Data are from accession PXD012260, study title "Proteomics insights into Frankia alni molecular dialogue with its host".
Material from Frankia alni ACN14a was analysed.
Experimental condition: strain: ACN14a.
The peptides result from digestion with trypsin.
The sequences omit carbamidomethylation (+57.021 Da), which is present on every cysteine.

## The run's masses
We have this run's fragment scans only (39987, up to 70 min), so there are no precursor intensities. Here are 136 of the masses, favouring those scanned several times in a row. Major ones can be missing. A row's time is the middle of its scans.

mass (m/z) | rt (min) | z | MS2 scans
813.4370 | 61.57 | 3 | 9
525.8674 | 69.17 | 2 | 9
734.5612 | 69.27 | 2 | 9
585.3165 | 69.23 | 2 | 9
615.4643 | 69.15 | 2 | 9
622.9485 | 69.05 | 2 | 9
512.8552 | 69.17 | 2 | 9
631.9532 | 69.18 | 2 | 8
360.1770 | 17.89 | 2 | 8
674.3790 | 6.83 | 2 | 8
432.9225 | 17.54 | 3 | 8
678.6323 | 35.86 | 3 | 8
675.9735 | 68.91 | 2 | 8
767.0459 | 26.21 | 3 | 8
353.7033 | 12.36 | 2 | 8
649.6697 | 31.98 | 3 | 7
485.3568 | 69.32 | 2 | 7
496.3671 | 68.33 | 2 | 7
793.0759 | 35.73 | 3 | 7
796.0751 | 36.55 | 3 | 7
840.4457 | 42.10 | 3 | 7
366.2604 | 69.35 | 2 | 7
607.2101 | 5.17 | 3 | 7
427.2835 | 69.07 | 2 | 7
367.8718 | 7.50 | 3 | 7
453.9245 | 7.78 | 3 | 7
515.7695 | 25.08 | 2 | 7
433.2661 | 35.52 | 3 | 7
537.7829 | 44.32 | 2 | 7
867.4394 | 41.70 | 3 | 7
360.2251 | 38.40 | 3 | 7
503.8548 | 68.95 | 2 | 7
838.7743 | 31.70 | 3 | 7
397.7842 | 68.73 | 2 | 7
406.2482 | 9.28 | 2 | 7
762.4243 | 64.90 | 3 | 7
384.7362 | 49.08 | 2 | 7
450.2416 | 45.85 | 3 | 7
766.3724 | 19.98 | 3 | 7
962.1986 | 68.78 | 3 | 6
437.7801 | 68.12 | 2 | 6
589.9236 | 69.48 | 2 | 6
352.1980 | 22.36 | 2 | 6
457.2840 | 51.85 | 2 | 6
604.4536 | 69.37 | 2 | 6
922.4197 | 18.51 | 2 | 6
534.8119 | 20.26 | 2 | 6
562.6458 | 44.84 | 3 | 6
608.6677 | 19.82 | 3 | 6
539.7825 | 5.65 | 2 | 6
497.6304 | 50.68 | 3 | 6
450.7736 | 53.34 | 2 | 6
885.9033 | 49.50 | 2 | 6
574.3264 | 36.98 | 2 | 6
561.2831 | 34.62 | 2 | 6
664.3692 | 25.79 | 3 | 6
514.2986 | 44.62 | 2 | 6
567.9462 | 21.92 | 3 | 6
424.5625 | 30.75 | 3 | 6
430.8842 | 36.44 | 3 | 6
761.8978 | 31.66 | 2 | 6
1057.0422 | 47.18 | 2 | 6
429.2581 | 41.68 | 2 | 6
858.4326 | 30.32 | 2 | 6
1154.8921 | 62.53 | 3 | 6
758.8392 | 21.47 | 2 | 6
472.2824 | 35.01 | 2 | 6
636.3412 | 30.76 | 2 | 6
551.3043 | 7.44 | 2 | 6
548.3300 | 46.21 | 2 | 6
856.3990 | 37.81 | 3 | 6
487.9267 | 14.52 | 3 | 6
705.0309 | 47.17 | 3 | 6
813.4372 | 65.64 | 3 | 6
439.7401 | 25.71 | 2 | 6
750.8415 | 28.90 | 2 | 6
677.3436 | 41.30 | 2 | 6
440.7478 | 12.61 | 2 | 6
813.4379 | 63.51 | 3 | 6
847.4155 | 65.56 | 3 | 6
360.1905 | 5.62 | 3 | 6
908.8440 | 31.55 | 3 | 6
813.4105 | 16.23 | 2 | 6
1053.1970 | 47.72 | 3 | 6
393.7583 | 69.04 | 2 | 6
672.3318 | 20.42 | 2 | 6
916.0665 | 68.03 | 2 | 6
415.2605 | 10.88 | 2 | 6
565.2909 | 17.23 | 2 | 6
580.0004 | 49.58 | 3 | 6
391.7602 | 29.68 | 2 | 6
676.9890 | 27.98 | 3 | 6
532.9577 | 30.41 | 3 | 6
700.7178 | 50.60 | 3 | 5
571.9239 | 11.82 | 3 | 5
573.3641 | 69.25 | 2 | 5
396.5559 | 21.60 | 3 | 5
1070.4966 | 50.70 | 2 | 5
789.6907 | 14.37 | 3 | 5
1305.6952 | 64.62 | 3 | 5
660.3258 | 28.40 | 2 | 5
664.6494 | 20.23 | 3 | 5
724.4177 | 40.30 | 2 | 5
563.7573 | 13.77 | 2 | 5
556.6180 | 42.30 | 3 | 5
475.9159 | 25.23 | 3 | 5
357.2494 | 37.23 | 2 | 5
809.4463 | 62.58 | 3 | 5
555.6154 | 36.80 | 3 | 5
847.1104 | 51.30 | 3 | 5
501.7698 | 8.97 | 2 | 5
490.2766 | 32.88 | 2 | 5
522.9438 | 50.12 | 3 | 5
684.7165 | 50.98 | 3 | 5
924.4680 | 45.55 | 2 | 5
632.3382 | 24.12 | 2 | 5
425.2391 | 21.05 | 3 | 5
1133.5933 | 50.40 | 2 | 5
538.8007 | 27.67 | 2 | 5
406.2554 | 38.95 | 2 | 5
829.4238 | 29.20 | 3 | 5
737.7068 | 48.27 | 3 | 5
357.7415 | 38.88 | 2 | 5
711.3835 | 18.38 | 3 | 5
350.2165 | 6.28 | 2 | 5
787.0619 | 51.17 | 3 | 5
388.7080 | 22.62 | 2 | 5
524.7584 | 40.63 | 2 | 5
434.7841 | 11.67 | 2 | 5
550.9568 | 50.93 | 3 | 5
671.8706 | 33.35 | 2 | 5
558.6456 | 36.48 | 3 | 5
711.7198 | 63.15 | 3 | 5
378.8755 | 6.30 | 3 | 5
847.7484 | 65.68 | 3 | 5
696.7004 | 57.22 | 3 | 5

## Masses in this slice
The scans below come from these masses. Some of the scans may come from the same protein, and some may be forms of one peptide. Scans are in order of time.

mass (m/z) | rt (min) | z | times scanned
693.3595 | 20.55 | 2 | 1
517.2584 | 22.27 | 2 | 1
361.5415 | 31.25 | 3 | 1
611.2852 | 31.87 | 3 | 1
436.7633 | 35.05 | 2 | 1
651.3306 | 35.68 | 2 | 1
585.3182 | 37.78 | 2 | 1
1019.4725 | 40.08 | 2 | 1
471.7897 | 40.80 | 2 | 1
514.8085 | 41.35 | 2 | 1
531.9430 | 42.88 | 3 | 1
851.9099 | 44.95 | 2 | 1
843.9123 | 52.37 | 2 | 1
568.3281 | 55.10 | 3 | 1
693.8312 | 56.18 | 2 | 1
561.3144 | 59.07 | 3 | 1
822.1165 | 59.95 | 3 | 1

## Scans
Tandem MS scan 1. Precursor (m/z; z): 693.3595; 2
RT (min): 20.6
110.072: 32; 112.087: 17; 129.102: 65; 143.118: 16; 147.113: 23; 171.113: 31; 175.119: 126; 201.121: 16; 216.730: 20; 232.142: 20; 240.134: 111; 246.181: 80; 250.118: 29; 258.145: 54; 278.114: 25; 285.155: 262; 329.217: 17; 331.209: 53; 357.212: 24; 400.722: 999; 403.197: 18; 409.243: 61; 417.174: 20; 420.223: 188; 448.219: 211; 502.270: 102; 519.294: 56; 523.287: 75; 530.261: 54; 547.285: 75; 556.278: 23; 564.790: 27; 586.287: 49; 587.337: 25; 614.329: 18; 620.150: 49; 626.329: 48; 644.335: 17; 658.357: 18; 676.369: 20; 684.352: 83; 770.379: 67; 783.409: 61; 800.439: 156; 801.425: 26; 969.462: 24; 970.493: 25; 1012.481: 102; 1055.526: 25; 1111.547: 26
Putative peptide: ASVVGGDPSREVGR (secure)
Fragment assignments: 112.09 = imm(R-NH3), 175.12 = y1, 232.14 = y2, 240.13 = b3-H2O, 258.15 = b3, 329.22 = a4, 331.21 = y3, 357.21 = b4, 400.72 = y7 2+, 556.28 = y11-NH3 2+, 564.79 = y11 2+, 586.29 = b7, 614.33 = y12 2+, 626.33 = int PSREVG, 684.35 = prec-H2O 2+, 770.38 = b9, 783.41 = y7-NH3, 800.44 = y7, 1012.48 = y10-NH3, 1055.53 = b11, 1111.55 = y11-NH3

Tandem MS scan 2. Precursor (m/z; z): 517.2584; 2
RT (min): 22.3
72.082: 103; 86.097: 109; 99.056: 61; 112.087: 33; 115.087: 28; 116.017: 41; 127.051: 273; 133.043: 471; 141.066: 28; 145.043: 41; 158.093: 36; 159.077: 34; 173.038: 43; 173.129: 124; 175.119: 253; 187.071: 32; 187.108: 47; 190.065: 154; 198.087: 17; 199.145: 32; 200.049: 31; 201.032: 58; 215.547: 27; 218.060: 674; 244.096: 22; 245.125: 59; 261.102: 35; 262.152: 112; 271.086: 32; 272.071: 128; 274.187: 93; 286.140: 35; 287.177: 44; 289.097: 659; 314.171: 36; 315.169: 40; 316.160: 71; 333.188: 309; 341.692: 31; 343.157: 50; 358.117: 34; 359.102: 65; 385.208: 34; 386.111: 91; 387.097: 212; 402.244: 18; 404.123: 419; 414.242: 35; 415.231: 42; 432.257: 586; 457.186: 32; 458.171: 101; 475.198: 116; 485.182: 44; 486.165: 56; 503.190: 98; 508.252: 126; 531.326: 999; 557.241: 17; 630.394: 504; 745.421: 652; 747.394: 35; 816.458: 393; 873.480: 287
Putative peptide: CGADVVVASR (secure)
Fragment assignments: 72.08 = imm(V), 112.09 = imm(R-NH3), 133.04 = a1, 141.07 = int AS-H2O, 158.09 = y1-NH3, 159.08 = int AS, 175.12 = y1, 187.07 = int AD, 190.07 = a2, 199.15 = int VV, 200.05 = b2-H2O, 218.06 = b2, 245.13 = y2-NH3, 261.10 = a3, 262.15 = y2, 271.09 = b3-H2O, 286.14 = int ADV, 289.10 = b3, 314.17 = int DVV, 316.16 = y3-NH3, 333.19 = y3, 385.21 = int ADVV, 386.11 = b4-H2O, 404.12 = b4, 414.24 = y4-H2O, 415.23 = y4-NH3, 432.26 = y4, 475.20 = a5, 485.18 = b5-H2O, 503.19 = b5, 508.25 = prec-H2O 2+, 531.33 = y5, 630.39 = y6, 745.42 = y7, 816.46 = y8, 873.48 = y9

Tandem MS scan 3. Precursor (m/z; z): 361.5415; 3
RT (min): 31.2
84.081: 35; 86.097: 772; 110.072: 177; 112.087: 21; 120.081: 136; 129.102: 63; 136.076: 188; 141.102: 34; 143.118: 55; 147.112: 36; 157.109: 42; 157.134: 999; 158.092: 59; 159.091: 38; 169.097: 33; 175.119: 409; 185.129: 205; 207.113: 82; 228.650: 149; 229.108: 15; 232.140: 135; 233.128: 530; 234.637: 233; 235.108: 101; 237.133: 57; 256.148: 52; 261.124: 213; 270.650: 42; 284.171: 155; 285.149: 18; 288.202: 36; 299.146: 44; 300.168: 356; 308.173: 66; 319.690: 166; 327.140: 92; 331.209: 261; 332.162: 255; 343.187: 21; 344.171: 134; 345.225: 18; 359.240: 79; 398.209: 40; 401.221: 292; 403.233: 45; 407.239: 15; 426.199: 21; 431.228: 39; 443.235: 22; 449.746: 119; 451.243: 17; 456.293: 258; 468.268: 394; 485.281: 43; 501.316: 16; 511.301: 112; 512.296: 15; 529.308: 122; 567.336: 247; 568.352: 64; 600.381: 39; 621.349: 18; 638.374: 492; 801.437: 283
Putative peptide: ALPYAVHVGR (secure)
Fragment assignments: 86.10 = imm(L/I), 110.07 = imm(H), 112.09 = imm(R-NH3), 136.08 = imm(Y), 157.11 = y1-H2O, 157.13 = a2, 158.09 = y1-NH3, 175.12 = y1, 185.13 = b2, 207.11 = int YA-CO, 232.14 = y2, 233.13 = int PY-CO, 234.64 = y4 2+, 235.11 = int YA, 237.13 = int VH, 261.12 = int PY, 284.17 = y5 2+, 300.17 = y8 3+, 308.17 = int AVH, 319.69 = y6 2+, 331.21 = y3, 332.16 = int PYA, 401.22 = y7 2+, 407.24 = int AVHV, 431.23 = int PYAV, 449.75 = y8 2+, 451.24 = y4-NH3, 468.27 = y4, 567.34 = y5, 621.35 = y6-NH3, 638.37 = y6, 801.44 = y7

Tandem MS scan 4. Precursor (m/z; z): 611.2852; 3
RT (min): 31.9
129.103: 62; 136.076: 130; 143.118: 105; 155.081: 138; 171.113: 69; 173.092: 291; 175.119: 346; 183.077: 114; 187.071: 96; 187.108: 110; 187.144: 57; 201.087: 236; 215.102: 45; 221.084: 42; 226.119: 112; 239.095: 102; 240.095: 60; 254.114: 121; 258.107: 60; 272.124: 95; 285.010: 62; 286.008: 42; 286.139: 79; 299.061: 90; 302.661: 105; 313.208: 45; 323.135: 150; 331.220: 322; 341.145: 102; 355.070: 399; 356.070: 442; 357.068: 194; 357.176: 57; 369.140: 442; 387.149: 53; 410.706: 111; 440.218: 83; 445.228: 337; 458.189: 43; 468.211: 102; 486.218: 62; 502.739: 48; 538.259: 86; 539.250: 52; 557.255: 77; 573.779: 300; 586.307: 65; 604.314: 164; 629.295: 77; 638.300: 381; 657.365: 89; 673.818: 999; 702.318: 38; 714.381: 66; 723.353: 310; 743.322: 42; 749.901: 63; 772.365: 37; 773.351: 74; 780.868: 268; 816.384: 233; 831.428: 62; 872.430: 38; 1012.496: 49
Putative peptide: EAADVAEAADVADSADRR (secure)
Fragment assignments: 143.12 = int VA-CO, 171.11 = int VA, 173.09 = a2, 175.12 = y1, 183.08 = b2-H2O, 187.07 = int AD, 187.11 = int DV-CO, 201.09 = b2, 215.10 = int DV, 254.11 = b3-H2O, 258.11 = int AAD, 272.12 = b3, 286.14 = int ADV, 302.66 = y5 2+, 313.21 = y2-H2O, 331.22 = y2, 357.18 = int AADV, 369.14 = b4-H2O, 387.15 = b4, 445.23 = y8 2+, 468.21 = b5-H2O, 486.22 = b5, 502.74 = y9 2+, 538.26 = y10 2+, 539.25 = b6-H2O, 557.26 = b6, 573.78 = y11 2+, 586.31 = y5-H2O, 604.31 = y5, 629.30 = y12-H2O 2+, 638.30 = y12 2+, 673.82 = y13 2+, 702.32 = y6-NH3, 723.35 = y14 2+, 772.37 = y7-H2O, 773.35 = y7-NH3, 780.87 = y15 2+, 816.38 = y16 2+, 872.43 = y8-NH3

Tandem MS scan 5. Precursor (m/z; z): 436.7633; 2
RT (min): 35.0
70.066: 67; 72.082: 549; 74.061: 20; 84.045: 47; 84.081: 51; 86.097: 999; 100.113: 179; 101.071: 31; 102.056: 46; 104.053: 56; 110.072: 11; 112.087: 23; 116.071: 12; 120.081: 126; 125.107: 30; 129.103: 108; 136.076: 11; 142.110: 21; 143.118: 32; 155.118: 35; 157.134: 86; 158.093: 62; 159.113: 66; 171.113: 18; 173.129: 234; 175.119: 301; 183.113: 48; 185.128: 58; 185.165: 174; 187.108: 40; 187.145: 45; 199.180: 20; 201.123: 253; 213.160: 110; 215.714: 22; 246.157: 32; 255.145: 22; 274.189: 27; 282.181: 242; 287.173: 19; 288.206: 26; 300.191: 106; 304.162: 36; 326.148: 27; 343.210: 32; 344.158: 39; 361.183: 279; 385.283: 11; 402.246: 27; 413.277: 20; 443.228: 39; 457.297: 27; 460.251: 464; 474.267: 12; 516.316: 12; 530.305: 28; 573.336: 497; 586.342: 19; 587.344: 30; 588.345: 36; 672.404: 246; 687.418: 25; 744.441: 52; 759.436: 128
Putative peptide: LSVLVGER (secure)
Fragment assignments: 72.08 = imm(V), 84.05 = imm(E-H2O), 86.10 = imm(L/I), 102.06 = imm(E), 112.09 = imm(R-NH3), 158.09 = y1-NH3, 159.11 = int SV-CO, 173.13 = a2, 175.12 = y1, 183.11 = b2-H2O, 185.17 = int VL-CO, 187.11 = int SV, 201.12 = b2, 213.16 = int VL, 282.18 = b3-H2O, 287.17 = y5 2+, 300.19 = b3, 304.16 = y2, 344.16 = y3-NH3, 361.18 = y3, 385.28 = a4, 413.28 = b4, 443.23 = y4-NH3, 460.25 = y4, 573.34 = y5, 672.40 = y6, 759.44 = y7

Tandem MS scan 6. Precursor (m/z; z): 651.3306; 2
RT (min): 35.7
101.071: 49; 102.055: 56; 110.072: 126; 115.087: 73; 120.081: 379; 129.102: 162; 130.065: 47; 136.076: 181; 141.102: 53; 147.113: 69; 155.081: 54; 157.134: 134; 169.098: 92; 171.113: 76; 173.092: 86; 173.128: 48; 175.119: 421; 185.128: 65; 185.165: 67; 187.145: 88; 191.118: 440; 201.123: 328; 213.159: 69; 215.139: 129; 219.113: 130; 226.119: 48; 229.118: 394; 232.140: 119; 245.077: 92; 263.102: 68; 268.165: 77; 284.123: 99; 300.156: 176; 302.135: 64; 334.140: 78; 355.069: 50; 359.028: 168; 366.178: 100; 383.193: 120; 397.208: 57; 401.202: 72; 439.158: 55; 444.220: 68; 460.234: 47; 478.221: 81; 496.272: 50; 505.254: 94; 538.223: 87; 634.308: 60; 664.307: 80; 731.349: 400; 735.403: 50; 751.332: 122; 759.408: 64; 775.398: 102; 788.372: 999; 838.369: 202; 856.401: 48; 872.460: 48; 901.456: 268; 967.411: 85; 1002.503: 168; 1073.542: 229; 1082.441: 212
Putative peptide: VEATLGPEMAAGR (secure)
Fragment assignments: 102.06 = imm(E), 155.08 = int GP, 171.11 = int LG, 173.09 = int AT, 175.12 = y1, 187.15 = int TL-CO, 201.12 = a2, 215.14 = int TL, 229.12 = b2, 232.14 = y2, 268.17 = int LGP, 284.12 = int GPE, 300.16 = b3, 302.14 = int EAT, 366.18 = y7 2+, 383.19 = b4-H2O, 397.21 = int LGPE, 401.20 = b4, 496.27 = b5-H2O, 505.25 = y5, 731.35 = y7, 788.37 = y8, 901.46 = y9, 1002.50 = y10, 1073.54 = y11

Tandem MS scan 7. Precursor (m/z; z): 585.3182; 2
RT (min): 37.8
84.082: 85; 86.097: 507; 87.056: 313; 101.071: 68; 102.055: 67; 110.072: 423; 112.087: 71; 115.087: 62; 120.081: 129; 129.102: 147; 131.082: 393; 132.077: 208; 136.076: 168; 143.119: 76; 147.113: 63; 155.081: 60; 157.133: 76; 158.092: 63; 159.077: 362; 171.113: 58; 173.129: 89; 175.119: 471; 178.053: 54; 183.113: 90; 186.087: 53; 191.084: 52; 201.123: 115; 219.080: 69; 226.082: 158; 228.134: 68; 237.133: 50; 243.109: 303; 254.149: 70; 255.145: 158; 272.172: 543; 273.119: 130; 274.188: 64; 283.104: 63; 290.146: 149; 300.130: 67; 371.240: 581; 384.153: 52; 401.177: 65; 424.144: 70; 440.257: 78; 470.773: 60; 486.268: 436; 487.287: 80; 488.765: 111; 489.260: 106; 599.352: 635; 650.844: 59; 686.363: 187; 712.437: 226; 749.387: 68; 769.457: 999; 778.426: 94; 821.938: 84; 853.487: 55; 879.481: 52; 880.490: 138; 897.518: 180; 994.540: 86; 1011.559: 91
Putative peptide: SANQGLLDVPR (secure)
Fragment assignments: 86.10 = imm(L/I), 87.06 = imm(N), 101.07 = imm(Q), 112.09 = imm(R-NH3), 131.08 = a2, 143.12 = int GL-CO, 158.09 = y1-NH3, 159.08 = b2, 171.11 = int GL, 175.12 = y1, 186.09 = int AN, 243.11 = int NQ, 255.15 = y2-NH3, 272.17 = y2, 273.12 = b3, 300.13 = int NQG, 371.24 = y3, 384.15 = b4-NH3, 401.18 = b4, 440.26 = y8-H2O 2+, 486.27 = y4, 599.35 = y5, 712.44 = y6, 769.46 = y7, 880.49 = y8-NH3, 897.52 = y8, 994.54 = y9-NH3, 1011.56 = y9

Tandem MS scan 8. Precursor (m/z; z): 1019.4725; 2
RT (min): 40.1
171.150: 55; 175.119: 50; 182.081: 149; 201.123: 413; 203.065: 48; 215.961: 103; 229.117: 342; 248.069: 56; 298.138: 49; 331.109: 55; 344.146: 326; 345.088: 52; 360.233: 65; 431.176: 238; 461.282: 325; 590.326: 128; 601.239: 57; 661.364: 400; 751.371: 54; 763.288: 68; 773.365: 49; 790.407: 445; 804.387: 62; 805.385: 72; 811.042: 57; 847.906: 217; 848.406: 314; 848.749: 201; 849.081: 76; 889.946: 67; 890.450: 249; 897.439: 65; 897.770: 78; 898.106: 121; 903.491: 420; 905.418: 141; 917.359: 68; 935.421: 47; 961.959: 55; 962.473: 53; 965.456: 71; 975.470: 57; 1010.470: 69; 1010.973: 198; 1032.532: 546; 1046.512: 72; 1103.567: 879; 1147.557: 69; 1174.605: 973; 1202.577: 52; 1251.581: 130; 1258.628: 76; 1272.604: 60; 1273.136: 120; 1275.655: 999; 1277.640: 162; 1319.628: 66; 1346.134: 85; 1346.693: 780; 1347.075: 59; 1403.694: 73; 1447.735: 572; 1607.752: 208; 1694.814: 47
Putative peptide: DLDSCTATAAEIEAETGRK (secure)
Fragment assignments: 201.12 = a2, 203.07 = int DS, 229.12 = b2, 248.07 = int SC, 344.15 = b3, 360.23 = y3, 431.18 = b4, 461.28 = y4, 590.33 = y5, 661.36 = y6, 763.29 = b7, 790.41 = y7, 804.39 = y15 2+, 847.91 = y16 2+, 848.41 = y16 2+ isotope, 903.49 = y8, 905.42 = y17 2+, 917.36 = b9-H2O, 961.96 = y18 2+, 1010.47 = prec-H2O 2+, 1010.97 = prec-NH3 2+, 1032.53 = y9, 1103.57 = y10, 1174.61 = y11, 1258.63 = y12-NH3, 1275.66 = y12, 1346.69 = y13, 1447.74 = y14, 1607.75 = y15, 1694.81 = y16

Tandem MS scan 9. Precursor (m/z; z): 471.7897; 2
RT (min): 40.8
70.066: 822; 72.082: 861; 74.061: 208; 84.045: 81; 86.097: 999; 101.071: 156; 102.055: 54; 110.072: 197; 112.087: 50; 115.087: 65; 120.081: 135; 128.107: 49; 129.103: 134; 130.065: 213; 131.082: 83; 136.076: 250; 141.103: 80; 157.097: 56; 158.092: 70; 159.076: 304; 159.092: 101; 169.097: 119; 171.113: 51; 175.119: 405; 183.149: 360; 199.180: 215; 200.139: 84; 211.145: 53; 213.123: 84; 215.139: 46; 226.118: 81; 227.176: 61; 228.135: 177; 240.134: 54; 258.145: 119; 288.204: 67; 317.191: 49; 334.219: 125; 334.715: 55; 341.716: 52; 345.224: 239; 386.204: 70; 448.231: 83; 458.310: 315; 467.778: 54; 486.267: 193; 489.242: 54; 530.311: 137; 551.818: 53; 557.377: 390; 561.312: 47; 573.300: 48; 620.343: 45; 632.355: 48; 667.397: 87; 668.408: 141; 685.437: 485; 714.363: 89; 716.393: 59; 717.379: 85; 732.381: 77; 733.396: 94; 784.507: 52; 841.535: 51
Putative peptide: TGVQVLGLR (secure)
Fragment assignments: 72.08 = imm(V), 74.06 = a1, 84.05 = imm(Q-NH3), 86.10 = imm(L/I), 101.07 = imm(Q), 112.09 = imm(R-NH3), 129.10 = int GV-CO, 131.08 = a2, 157.10 = int GV, 158.09 = y1-NH3, 159.08 = b2, 171.11 = int LG, 175.12 = y1, 200.14 = int VQ-CO, 228.14 = int VQ, 240.13 = b3-H2O, 258.15 = b3, 288.20 = y2, 345.22 = y3, 386.20 = b4, 458.31 = y4, 557.38 = y5, 668.41 = y6-NH3, 685.44 = y6, 784.51 = y7

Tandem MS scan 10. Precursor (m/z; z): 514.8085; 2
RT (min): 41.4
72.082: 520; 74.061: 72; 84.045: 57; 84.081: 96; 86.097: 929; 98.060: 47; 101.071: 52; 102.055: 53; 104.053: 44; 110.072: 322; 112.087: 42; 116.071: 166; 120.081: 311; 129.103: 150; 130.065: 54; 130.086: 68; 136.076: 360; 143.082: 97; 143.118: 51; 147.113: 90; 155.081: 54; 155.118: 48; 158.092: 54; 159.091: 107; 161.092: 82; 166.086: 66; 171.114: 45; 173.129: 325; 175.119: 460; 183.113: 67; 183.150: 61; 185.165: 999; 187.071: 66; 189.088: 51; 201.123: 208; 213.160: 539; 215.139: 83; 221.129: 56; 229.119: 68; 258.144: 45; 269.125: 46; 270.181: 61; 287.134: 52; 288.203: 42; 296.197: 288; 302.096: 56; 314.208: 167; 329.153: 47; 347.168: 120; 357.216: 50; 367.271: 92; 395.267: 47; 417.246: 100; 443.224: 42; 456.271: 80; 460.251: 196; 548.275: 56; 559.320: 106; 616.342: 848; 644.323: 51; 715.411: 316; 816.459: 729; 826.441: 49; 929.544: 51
Putative peptide: VLTVGVIGDR (secure)
Fragment assignments: 72.08 = imm(V), 74.06 = imm(T), 86.10 = imm(L/I), 112.09 = imm(R-NH3), 143.12 = int IG-CO, 158.09 = y1-NH3, 171.11 = int IG, 173.13 = int TV-CO, 175.12 = y1, 183.11 = int TV-H2O, 185.17 = a2, 201.12 = int TV, 213.16 = b2, 215.14 = int LT, 258.14 = int TVG, 270.18 = int GVI, 296.20 = b3-H2O, 314.21 = b3, 347.17 = y3, 357.22 = int TVGV, 395.27 = b4-H2O, 443.22 = y4-NH3, 456.27 = y9-H2O 2+, 460.25 = y4, 559.32 = y5, 616.34 = y6, 715.41 = y7, 816.46 = y8, 929.54 = y9

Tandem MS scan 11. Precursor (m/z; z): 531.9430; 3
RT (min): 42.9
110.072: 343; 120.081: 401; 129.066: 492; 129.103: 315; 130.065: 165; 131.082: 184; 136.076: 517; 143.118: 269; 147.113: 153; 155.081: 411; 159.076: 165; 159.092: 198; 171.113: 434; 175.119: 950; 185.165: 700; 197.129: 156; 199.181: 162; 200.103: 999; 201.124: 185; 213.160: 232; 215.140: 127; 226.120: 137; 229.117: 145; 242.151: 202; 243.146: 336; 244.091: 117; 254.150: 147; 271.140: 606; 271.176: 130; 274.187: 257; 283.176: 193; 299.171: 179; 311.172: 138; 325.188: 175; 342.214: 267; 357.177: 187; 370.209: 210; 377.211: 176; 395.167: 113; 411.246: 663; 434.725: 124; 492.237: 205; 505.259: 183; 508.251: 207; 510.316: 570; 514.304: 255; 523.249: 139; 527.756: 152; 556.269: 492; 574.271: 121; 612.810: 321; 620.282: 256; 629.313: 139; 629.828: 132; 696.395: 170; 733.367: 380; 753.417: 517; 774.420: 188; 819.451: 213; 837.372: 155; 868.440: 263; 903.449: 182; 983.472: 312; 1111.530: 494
Putative peptide: AGAAVLGADDGWVHVR (secure)
Fragment assignments: 110.07 = imm(H), 129.07 = b2, 143.12 = int AV-CO, 159.09 = imm(W), 171.11 = int AV, 175.12 = y1, 185.17 = int VL-CO, 200.10 = b3, 213.16 = int VL, 242.15 = int AAV, 243.15 = a4, 244.09 = int GAD, 271.14 = b4, 274.19 = y2, 299.17 = int GAAV, 342.21 = a5, 357.18 = int LGAD, 370.21 = b5, 377.21 = y6 2+, 411.25 = y3, 434.73 = y7 2+, 492.24 = y8 2+, 510.32 = y4, 527.76 = y9 2+, 556.27 = y10 2+, 612.81 = y11 2+, 696.40 = y5, 753.42 = y6, 868.44 = y7, 983.47 = y8, 1111.53 = y10

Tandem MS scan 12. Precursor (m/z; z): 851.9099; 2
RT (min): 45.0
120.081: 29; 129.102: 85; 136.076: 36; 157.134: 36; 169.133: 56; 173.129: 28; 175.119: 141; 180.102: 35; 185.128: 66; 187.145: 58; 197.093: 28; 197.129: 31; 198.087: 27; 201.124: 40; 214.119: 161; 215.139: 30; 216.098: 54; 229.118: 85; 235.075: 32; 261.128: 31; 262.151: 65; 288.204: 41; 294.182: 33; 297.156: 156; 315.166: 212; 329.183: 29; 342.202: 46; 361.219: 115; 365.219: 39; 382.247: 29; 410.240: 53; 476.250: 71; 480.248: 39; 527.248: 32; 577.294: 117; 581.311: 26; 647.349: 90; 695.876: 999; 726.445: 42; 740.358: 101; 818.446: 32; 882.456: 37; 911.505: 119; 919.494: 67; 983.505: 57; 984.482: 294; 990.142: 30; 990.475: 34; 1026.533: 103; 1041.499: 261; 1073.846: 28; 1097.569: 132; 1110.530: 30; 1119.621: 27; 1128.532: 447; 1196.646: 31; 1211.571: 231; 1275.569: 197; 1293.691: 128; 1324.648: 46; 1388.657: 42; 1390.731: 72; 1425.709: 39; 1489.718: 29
Putative peptide: VNTLM(ox)SGPFYTDVSR (secure)
Fragment assignments: 120.08 = imm(F), 136.08 = imm(Y), 175.12 = y1, 187.15 = int TL-CO, 197.09 = b2-NH3, 197.13 = int TL-H2O, 198.09 = int NT-H2O, 214.12 = b2, 215.14 = int TL, 216.10 = int NT, 235.08 = int M(ox)S, 261.13 = int LM(ox), 262.15 = y2, 297.16 = b3-H2O, 315.17 = b3, 329.18 = int NTL, 361.22 = y3, 410.24 = b4-H2O, 476.25 = y4, 577.29 = y5, 740.36 = y6, 984.48 = y8, 1041.50 = y9, 1110.53 = y10-H2O, 1128.53 = y10, 1211.57 = y11-CH4SO, 1275.57 = y11, 1324.65 = y12-CH4SO, 1388.66 = y12, 1425.71 = y13-CH4SO
Likely also present: LAEPPVADGQGGPNLLR (2+), giving 185.13 = b2, 288.20 = y2, 911.51 = y9, 1026.53 = y10, 1097.57 = y11, 1196.65 = y12, 1293.69 = y13

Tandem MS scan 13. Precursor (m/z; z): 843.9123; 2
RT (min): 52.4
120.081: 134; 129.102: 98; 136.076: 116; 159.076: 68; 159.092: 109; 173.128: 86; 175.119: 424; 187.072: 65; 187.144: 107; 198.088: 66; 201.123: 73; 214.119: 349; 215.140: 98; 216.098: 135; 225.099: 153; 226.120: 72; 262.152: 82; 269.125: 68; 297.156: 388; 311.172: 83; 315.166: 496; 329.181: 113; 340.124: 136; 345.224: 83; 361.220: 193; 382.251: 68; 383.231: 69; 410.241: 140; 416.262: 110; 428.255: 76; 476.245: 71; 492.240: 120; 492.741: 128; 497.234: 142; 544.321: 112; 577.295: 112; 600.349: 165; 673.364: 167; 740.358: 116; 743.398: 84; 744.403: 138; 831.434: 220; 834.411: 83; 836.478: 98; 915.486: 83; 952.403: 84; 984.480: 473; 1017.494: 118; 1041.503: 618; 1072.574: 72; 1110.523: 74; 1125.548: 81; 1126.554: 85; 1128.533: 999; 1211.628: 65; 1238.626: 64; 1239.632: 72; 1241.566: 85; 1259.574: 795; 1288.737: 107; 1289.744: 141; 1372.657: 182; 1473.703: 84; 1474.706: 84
Compared with scan 12, the neutral mass is about 16.00 Da lighter. The peaks in common include that scan's y2, y3, y4, y5, y6, y8, y9 and y10. Moved by the same mass: scan 12's y11 to 1259.57, y12 to 1372.66.
Putative peptide: VNTLMSGPFYTDVSR (secure)
Fragment assignments: 120.08 = imm(F), 136.08 = imm(Y), 175.12 = y1, 187.14 = int TL-CO, 198.09 = int NT-H2O, 214.12 = b2, 215.14 = int TL, 216.10 = int NT, 262.15 = y2, 297.16 = b3-H2O, 311.17 = int NTL-H2O, 315.17 = b3, 329.18 = int NTL, 361.22 = y3, 410.24 = b4-H2O, 428.26 = b4, 476.25 = y4, 492.74 = y8 2+, 577.30 = y5, 740.36 = y6, 984.48 = y8, 1041.50 = y9, 1110.52 = b10, 1128.53 = y10, 1241.57 = y11-H2O, 1259.57 = y11, 1372.66 = y12, 1473.70 = y13, 1474.71 = y13 isotope

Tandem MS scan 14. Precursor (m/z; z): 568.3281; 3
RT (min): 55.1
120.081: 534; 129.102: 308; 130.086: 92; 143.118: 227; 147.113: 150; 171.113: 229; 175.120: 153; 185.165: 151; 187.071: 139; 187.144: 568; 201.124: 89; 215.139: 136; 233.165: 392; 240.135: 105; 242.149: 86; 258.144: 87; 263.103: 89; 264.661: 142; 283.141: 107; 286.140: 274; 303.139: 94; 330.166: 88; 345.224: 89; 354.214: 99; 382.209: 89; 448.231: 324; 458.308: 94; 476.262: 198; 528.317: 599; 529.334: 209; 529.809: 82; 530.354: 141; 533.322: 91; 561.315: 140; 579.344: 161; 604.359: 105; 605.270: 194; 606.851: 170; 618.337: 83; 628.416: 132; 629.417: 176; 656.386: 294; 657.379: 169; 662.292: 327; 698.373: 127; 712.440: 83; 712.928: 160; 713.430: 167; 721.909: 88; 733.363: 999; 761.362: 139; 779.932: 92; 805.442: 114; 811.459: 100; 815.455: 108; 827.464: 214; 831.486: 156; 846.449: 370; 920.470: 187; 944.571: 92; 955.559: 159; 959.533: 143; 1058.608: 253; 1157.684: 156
Putative peptide: LFDAVVNLNLKGPFR (secure)
Fragment assignments: 120.08 = imm(F), 175.12 = y1, 233.17 = a2, 476.26 = y4, 529.81 = y9 2+, 579.34 = y10 2+, 604.36 = y5, 721.91 = y13 2+, 831.49 = y7, 944.57 = y8, 1058.61 = y9, 1157.68 = y10
Likely also present: VAAVTGLDSSAVVALAVR (3+), giving 171.11 = b2, 242.15 = b3, 345.22 = y3, 458.31 = y4, 628.42 = y6

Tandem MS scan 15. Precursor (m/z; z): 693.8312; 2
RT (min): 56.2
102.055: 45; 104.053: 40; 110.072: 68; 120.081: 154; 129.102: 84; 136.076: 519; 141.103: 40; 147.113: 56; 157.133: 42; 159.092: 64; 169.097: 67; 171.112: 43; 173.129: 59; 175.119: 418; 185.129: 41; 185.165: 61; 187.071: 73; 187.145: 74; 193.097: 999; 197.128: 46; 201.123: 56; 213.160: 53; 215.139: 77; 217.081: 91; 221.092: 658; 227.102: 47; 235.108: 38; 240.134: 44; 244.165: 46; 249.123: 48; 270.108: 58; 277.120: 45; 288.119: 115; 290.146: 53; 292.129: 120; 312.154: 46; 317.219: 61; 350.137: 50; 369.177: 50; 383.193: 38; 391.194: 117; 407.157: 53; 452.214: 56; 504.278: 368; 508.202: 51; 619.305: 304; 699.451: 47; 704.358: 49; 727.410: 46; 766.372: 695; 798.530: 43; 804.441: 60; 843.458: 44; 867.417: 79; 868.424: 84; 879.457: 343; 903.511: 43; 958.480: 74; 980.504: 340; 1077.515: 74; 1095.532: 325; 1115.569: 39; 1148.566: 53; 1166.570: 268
Putative peptide: GYADTLFDLTDR (secure)
Fragment assignments: 120.08 = imm(F), 136.08 = imm(Y), 175.12 = y1, 187.07 = int AD, 187.15 = int TL-CO, 193.10 = a2, 197.13 = int TL-H2O, 215.14 = int TL, 217.08 = int DT, 221.09 = b2, 235.11 = int YA, 270.11 = int ADT-H2O, 288.12 = int ADT, 290.15 = y2, 292.13 = b3, 350.14 = int YAD, 391.19 = y3, 407.16 = b4, 504.28 = y4, 508.20 = b5, 619.31 = y5, 766.37 = y6, 879.46 = y7, 980.50 = y8, 1077.52 = y9-H2O, 1095.53 = y9, 1148.57 = y10-H2O, 1166.57 = y10

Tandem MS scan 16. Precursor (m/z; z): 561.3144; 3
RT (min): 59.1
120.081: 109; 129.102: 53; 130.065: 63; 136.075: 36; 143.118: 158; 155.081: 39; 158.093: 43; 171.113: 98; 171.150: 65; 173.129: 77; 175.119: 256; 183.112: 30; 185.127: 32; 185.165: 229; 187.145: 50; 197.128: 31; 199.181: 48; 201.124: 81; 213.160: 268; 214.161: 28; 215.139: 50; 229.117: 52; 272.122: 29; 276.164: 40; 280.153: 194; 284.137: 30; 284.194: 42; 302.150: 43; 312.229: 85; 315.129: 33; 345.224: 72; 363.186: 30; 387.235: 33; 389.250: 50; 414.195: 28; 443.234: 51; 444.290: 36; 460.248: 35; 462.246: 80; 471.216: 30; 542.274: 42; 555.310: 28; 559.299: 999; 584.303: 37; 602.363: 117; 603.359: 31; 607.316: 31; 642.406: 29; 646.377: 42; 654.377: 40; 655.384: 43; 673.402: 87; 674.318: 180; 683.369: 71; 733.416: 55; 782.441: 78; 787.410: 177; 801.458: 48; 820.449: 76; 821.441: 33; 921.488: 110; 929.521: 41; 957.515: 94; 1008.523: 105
Putative peptide: VLVVGDAAGLLDPWTR (secure)
Fragment assignments: 143.12 = int GL-CO, 158.09 = y1-NH3, 171.11 = int GL, 175.12 = y1, 185.17 = a2, 201.12 = int LD-CO, 213.16 = b2, 214.16 = b2 isotope, 229.12 = int LD, 272.12 = int VGD, 276.16 = y2, 280.15 = y4 2+, 284.19 = int GLL, 312.23 = b3, 315.13 = int GDAA, 462.25 = y3, 542.27 = y4-NH3, 555.31 = prec-H2O 3+, 559.30 = y4, 654.38 = b7, 782.44 = b9, 787.41 = y6, 957.52 = y8

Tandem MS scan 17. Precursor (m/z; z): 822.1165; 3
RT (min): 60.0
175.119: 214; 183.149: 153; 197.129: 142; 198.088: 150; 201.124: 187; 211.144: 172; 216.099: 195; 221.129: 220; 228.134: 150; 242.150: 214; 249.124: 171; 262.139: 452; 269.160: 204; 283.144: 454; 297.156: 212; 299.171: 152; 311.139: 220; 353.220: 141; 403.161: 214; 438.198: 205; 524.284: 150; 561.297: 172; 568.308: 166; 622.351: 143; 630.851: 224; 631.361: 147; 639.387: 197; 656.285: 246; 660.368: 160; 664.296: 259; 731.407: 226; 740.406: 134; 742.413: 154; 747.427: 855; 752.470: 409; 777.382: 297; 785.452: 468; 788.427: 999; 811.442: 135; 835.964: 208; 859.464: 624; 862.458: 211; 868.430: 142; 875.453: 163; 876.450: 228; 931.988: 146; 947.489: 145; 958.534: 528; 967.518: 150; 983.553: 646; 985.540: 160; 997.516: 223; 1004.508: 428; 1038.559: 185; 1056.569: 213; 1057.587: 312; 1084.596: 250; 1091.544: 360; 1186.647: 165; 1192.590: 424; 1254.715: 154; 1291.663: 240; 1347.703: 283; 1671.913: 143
Putative peptide: QLGVAAVIPADATAEVVAGAVVEASR (secure)
Fragment assignments: 175.12 = y1, 228.13 = int GVA, 242.15 = b2, 299.17 = b3, 561.30 = y5, 622.35 = b7-NH3, 639.39 = b7, 660.37 = y6, 731.41 = y7, 752.47 = b8, 788.43 = y8, 859.46 = y9, 958.53 = y10, 1057.59 = y11, 1186.65 = y12

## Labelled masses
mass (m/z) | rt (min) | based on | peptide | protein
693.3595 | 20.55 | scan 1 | ASVVGGDPSREVGR | CobQ/CobB/MinD/ParA nucleotide binding domain-containing protein (Q0RR49)
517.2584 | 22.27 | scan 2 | CGADVVVASR | 3-oxoacyl-[acyl-carrier protein] reductase (Q0RJV7)
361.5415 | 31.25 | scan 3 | ALPYAVHVGR | 3-oxoacyl-[acyl-carrier protein] reductase (Q0RJV7)
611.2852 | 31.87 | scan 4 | EAADVAEAADVADSADRR | Hydrogenase (Q0RB47)
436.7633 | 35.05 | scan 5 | LSVLVGER | 3-oxoacyl-[acyl-carrier protein] reductase (Q0RJV7)
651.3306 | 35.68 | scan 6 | VEATLGPEMAAGR | Hydrogenase (Q0RB47)
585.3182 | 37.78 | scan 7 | SANQGLLDVPR | CobQ/CobB/MinD/ParA nucleotide binding domain-containing protein (Q0RR49)
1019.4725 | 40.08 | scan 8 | DLDSCTATAAEIEAETGRK | 3-oxoacyl-[acyl-carrier protein] reductase (Q0RJV7)
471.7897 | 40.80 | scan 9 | TGVQVLGLR | Hydrogenase (Q0RB47)
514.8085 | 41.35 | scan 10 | VLTVGVIGDR | Hydrogenase (Q0RB47)
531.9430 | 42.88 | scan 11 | AGAAVLGADDGWVHVR | Hydrogenase (Q0RB47)
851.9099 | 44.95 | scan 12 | VNTLM(ox)SGPFYTDVSR | 3-oxoacyl-[acyl-carrier protein] reductase (Q0RJV7)
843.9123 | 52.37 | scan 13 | VNTLMSGPFYTDVSR | 3-oxoacyl-[acyl-carrier protein] reductase (Q0RJV7)
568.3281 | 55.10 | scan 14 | LFDAVVNLNLKGPFR | 3-oxoacyl-[acyl-carrier protein] reductase (Q0RJV7)
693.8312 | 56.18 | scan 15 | GYADTLFDLTDR | 3-oxoacyl-[acyl-carrier protein] reductase (Q0RJV7)
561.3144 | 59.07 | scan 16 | VLVVGDAAGLLDPWTR | Hydrogenase (Q0RB47)
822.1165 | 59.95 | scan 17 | QLGVAAVIPADATAEVVAGAVVEASR | CobQ/CobB/MinD/ParA nucleotide binding domain-containing protein (Q0RR49)

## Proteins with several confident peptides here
- Scans 1, 7 and 17: 3 peptides of CobQ/CobB/MinD/ParA nucleotide binding domain-containing protein (FRAAL1312, Q0RR49). These scans cover residues 94-119, 228-238 and 360-373 of its 443 residues.
- Scans 2, 3, 5, 8, 12, 13, 14 and 15: 7 peptides of 3-oxoacyl-[acyl-carrier protein] reductase (FRAAL3560, Q0RJV7). These scans cover residues 2-13, 35-73, 114-136 and 187-201 of its 253 residues.
- Scans 4, 6, 9, 10, 11 and 16: 6 peptides of Hydrogenase (FRAAL6718, Q0RB47). These scans cover residues 130-172, 247-256, 302-317 and 359-371 of its 425 residues.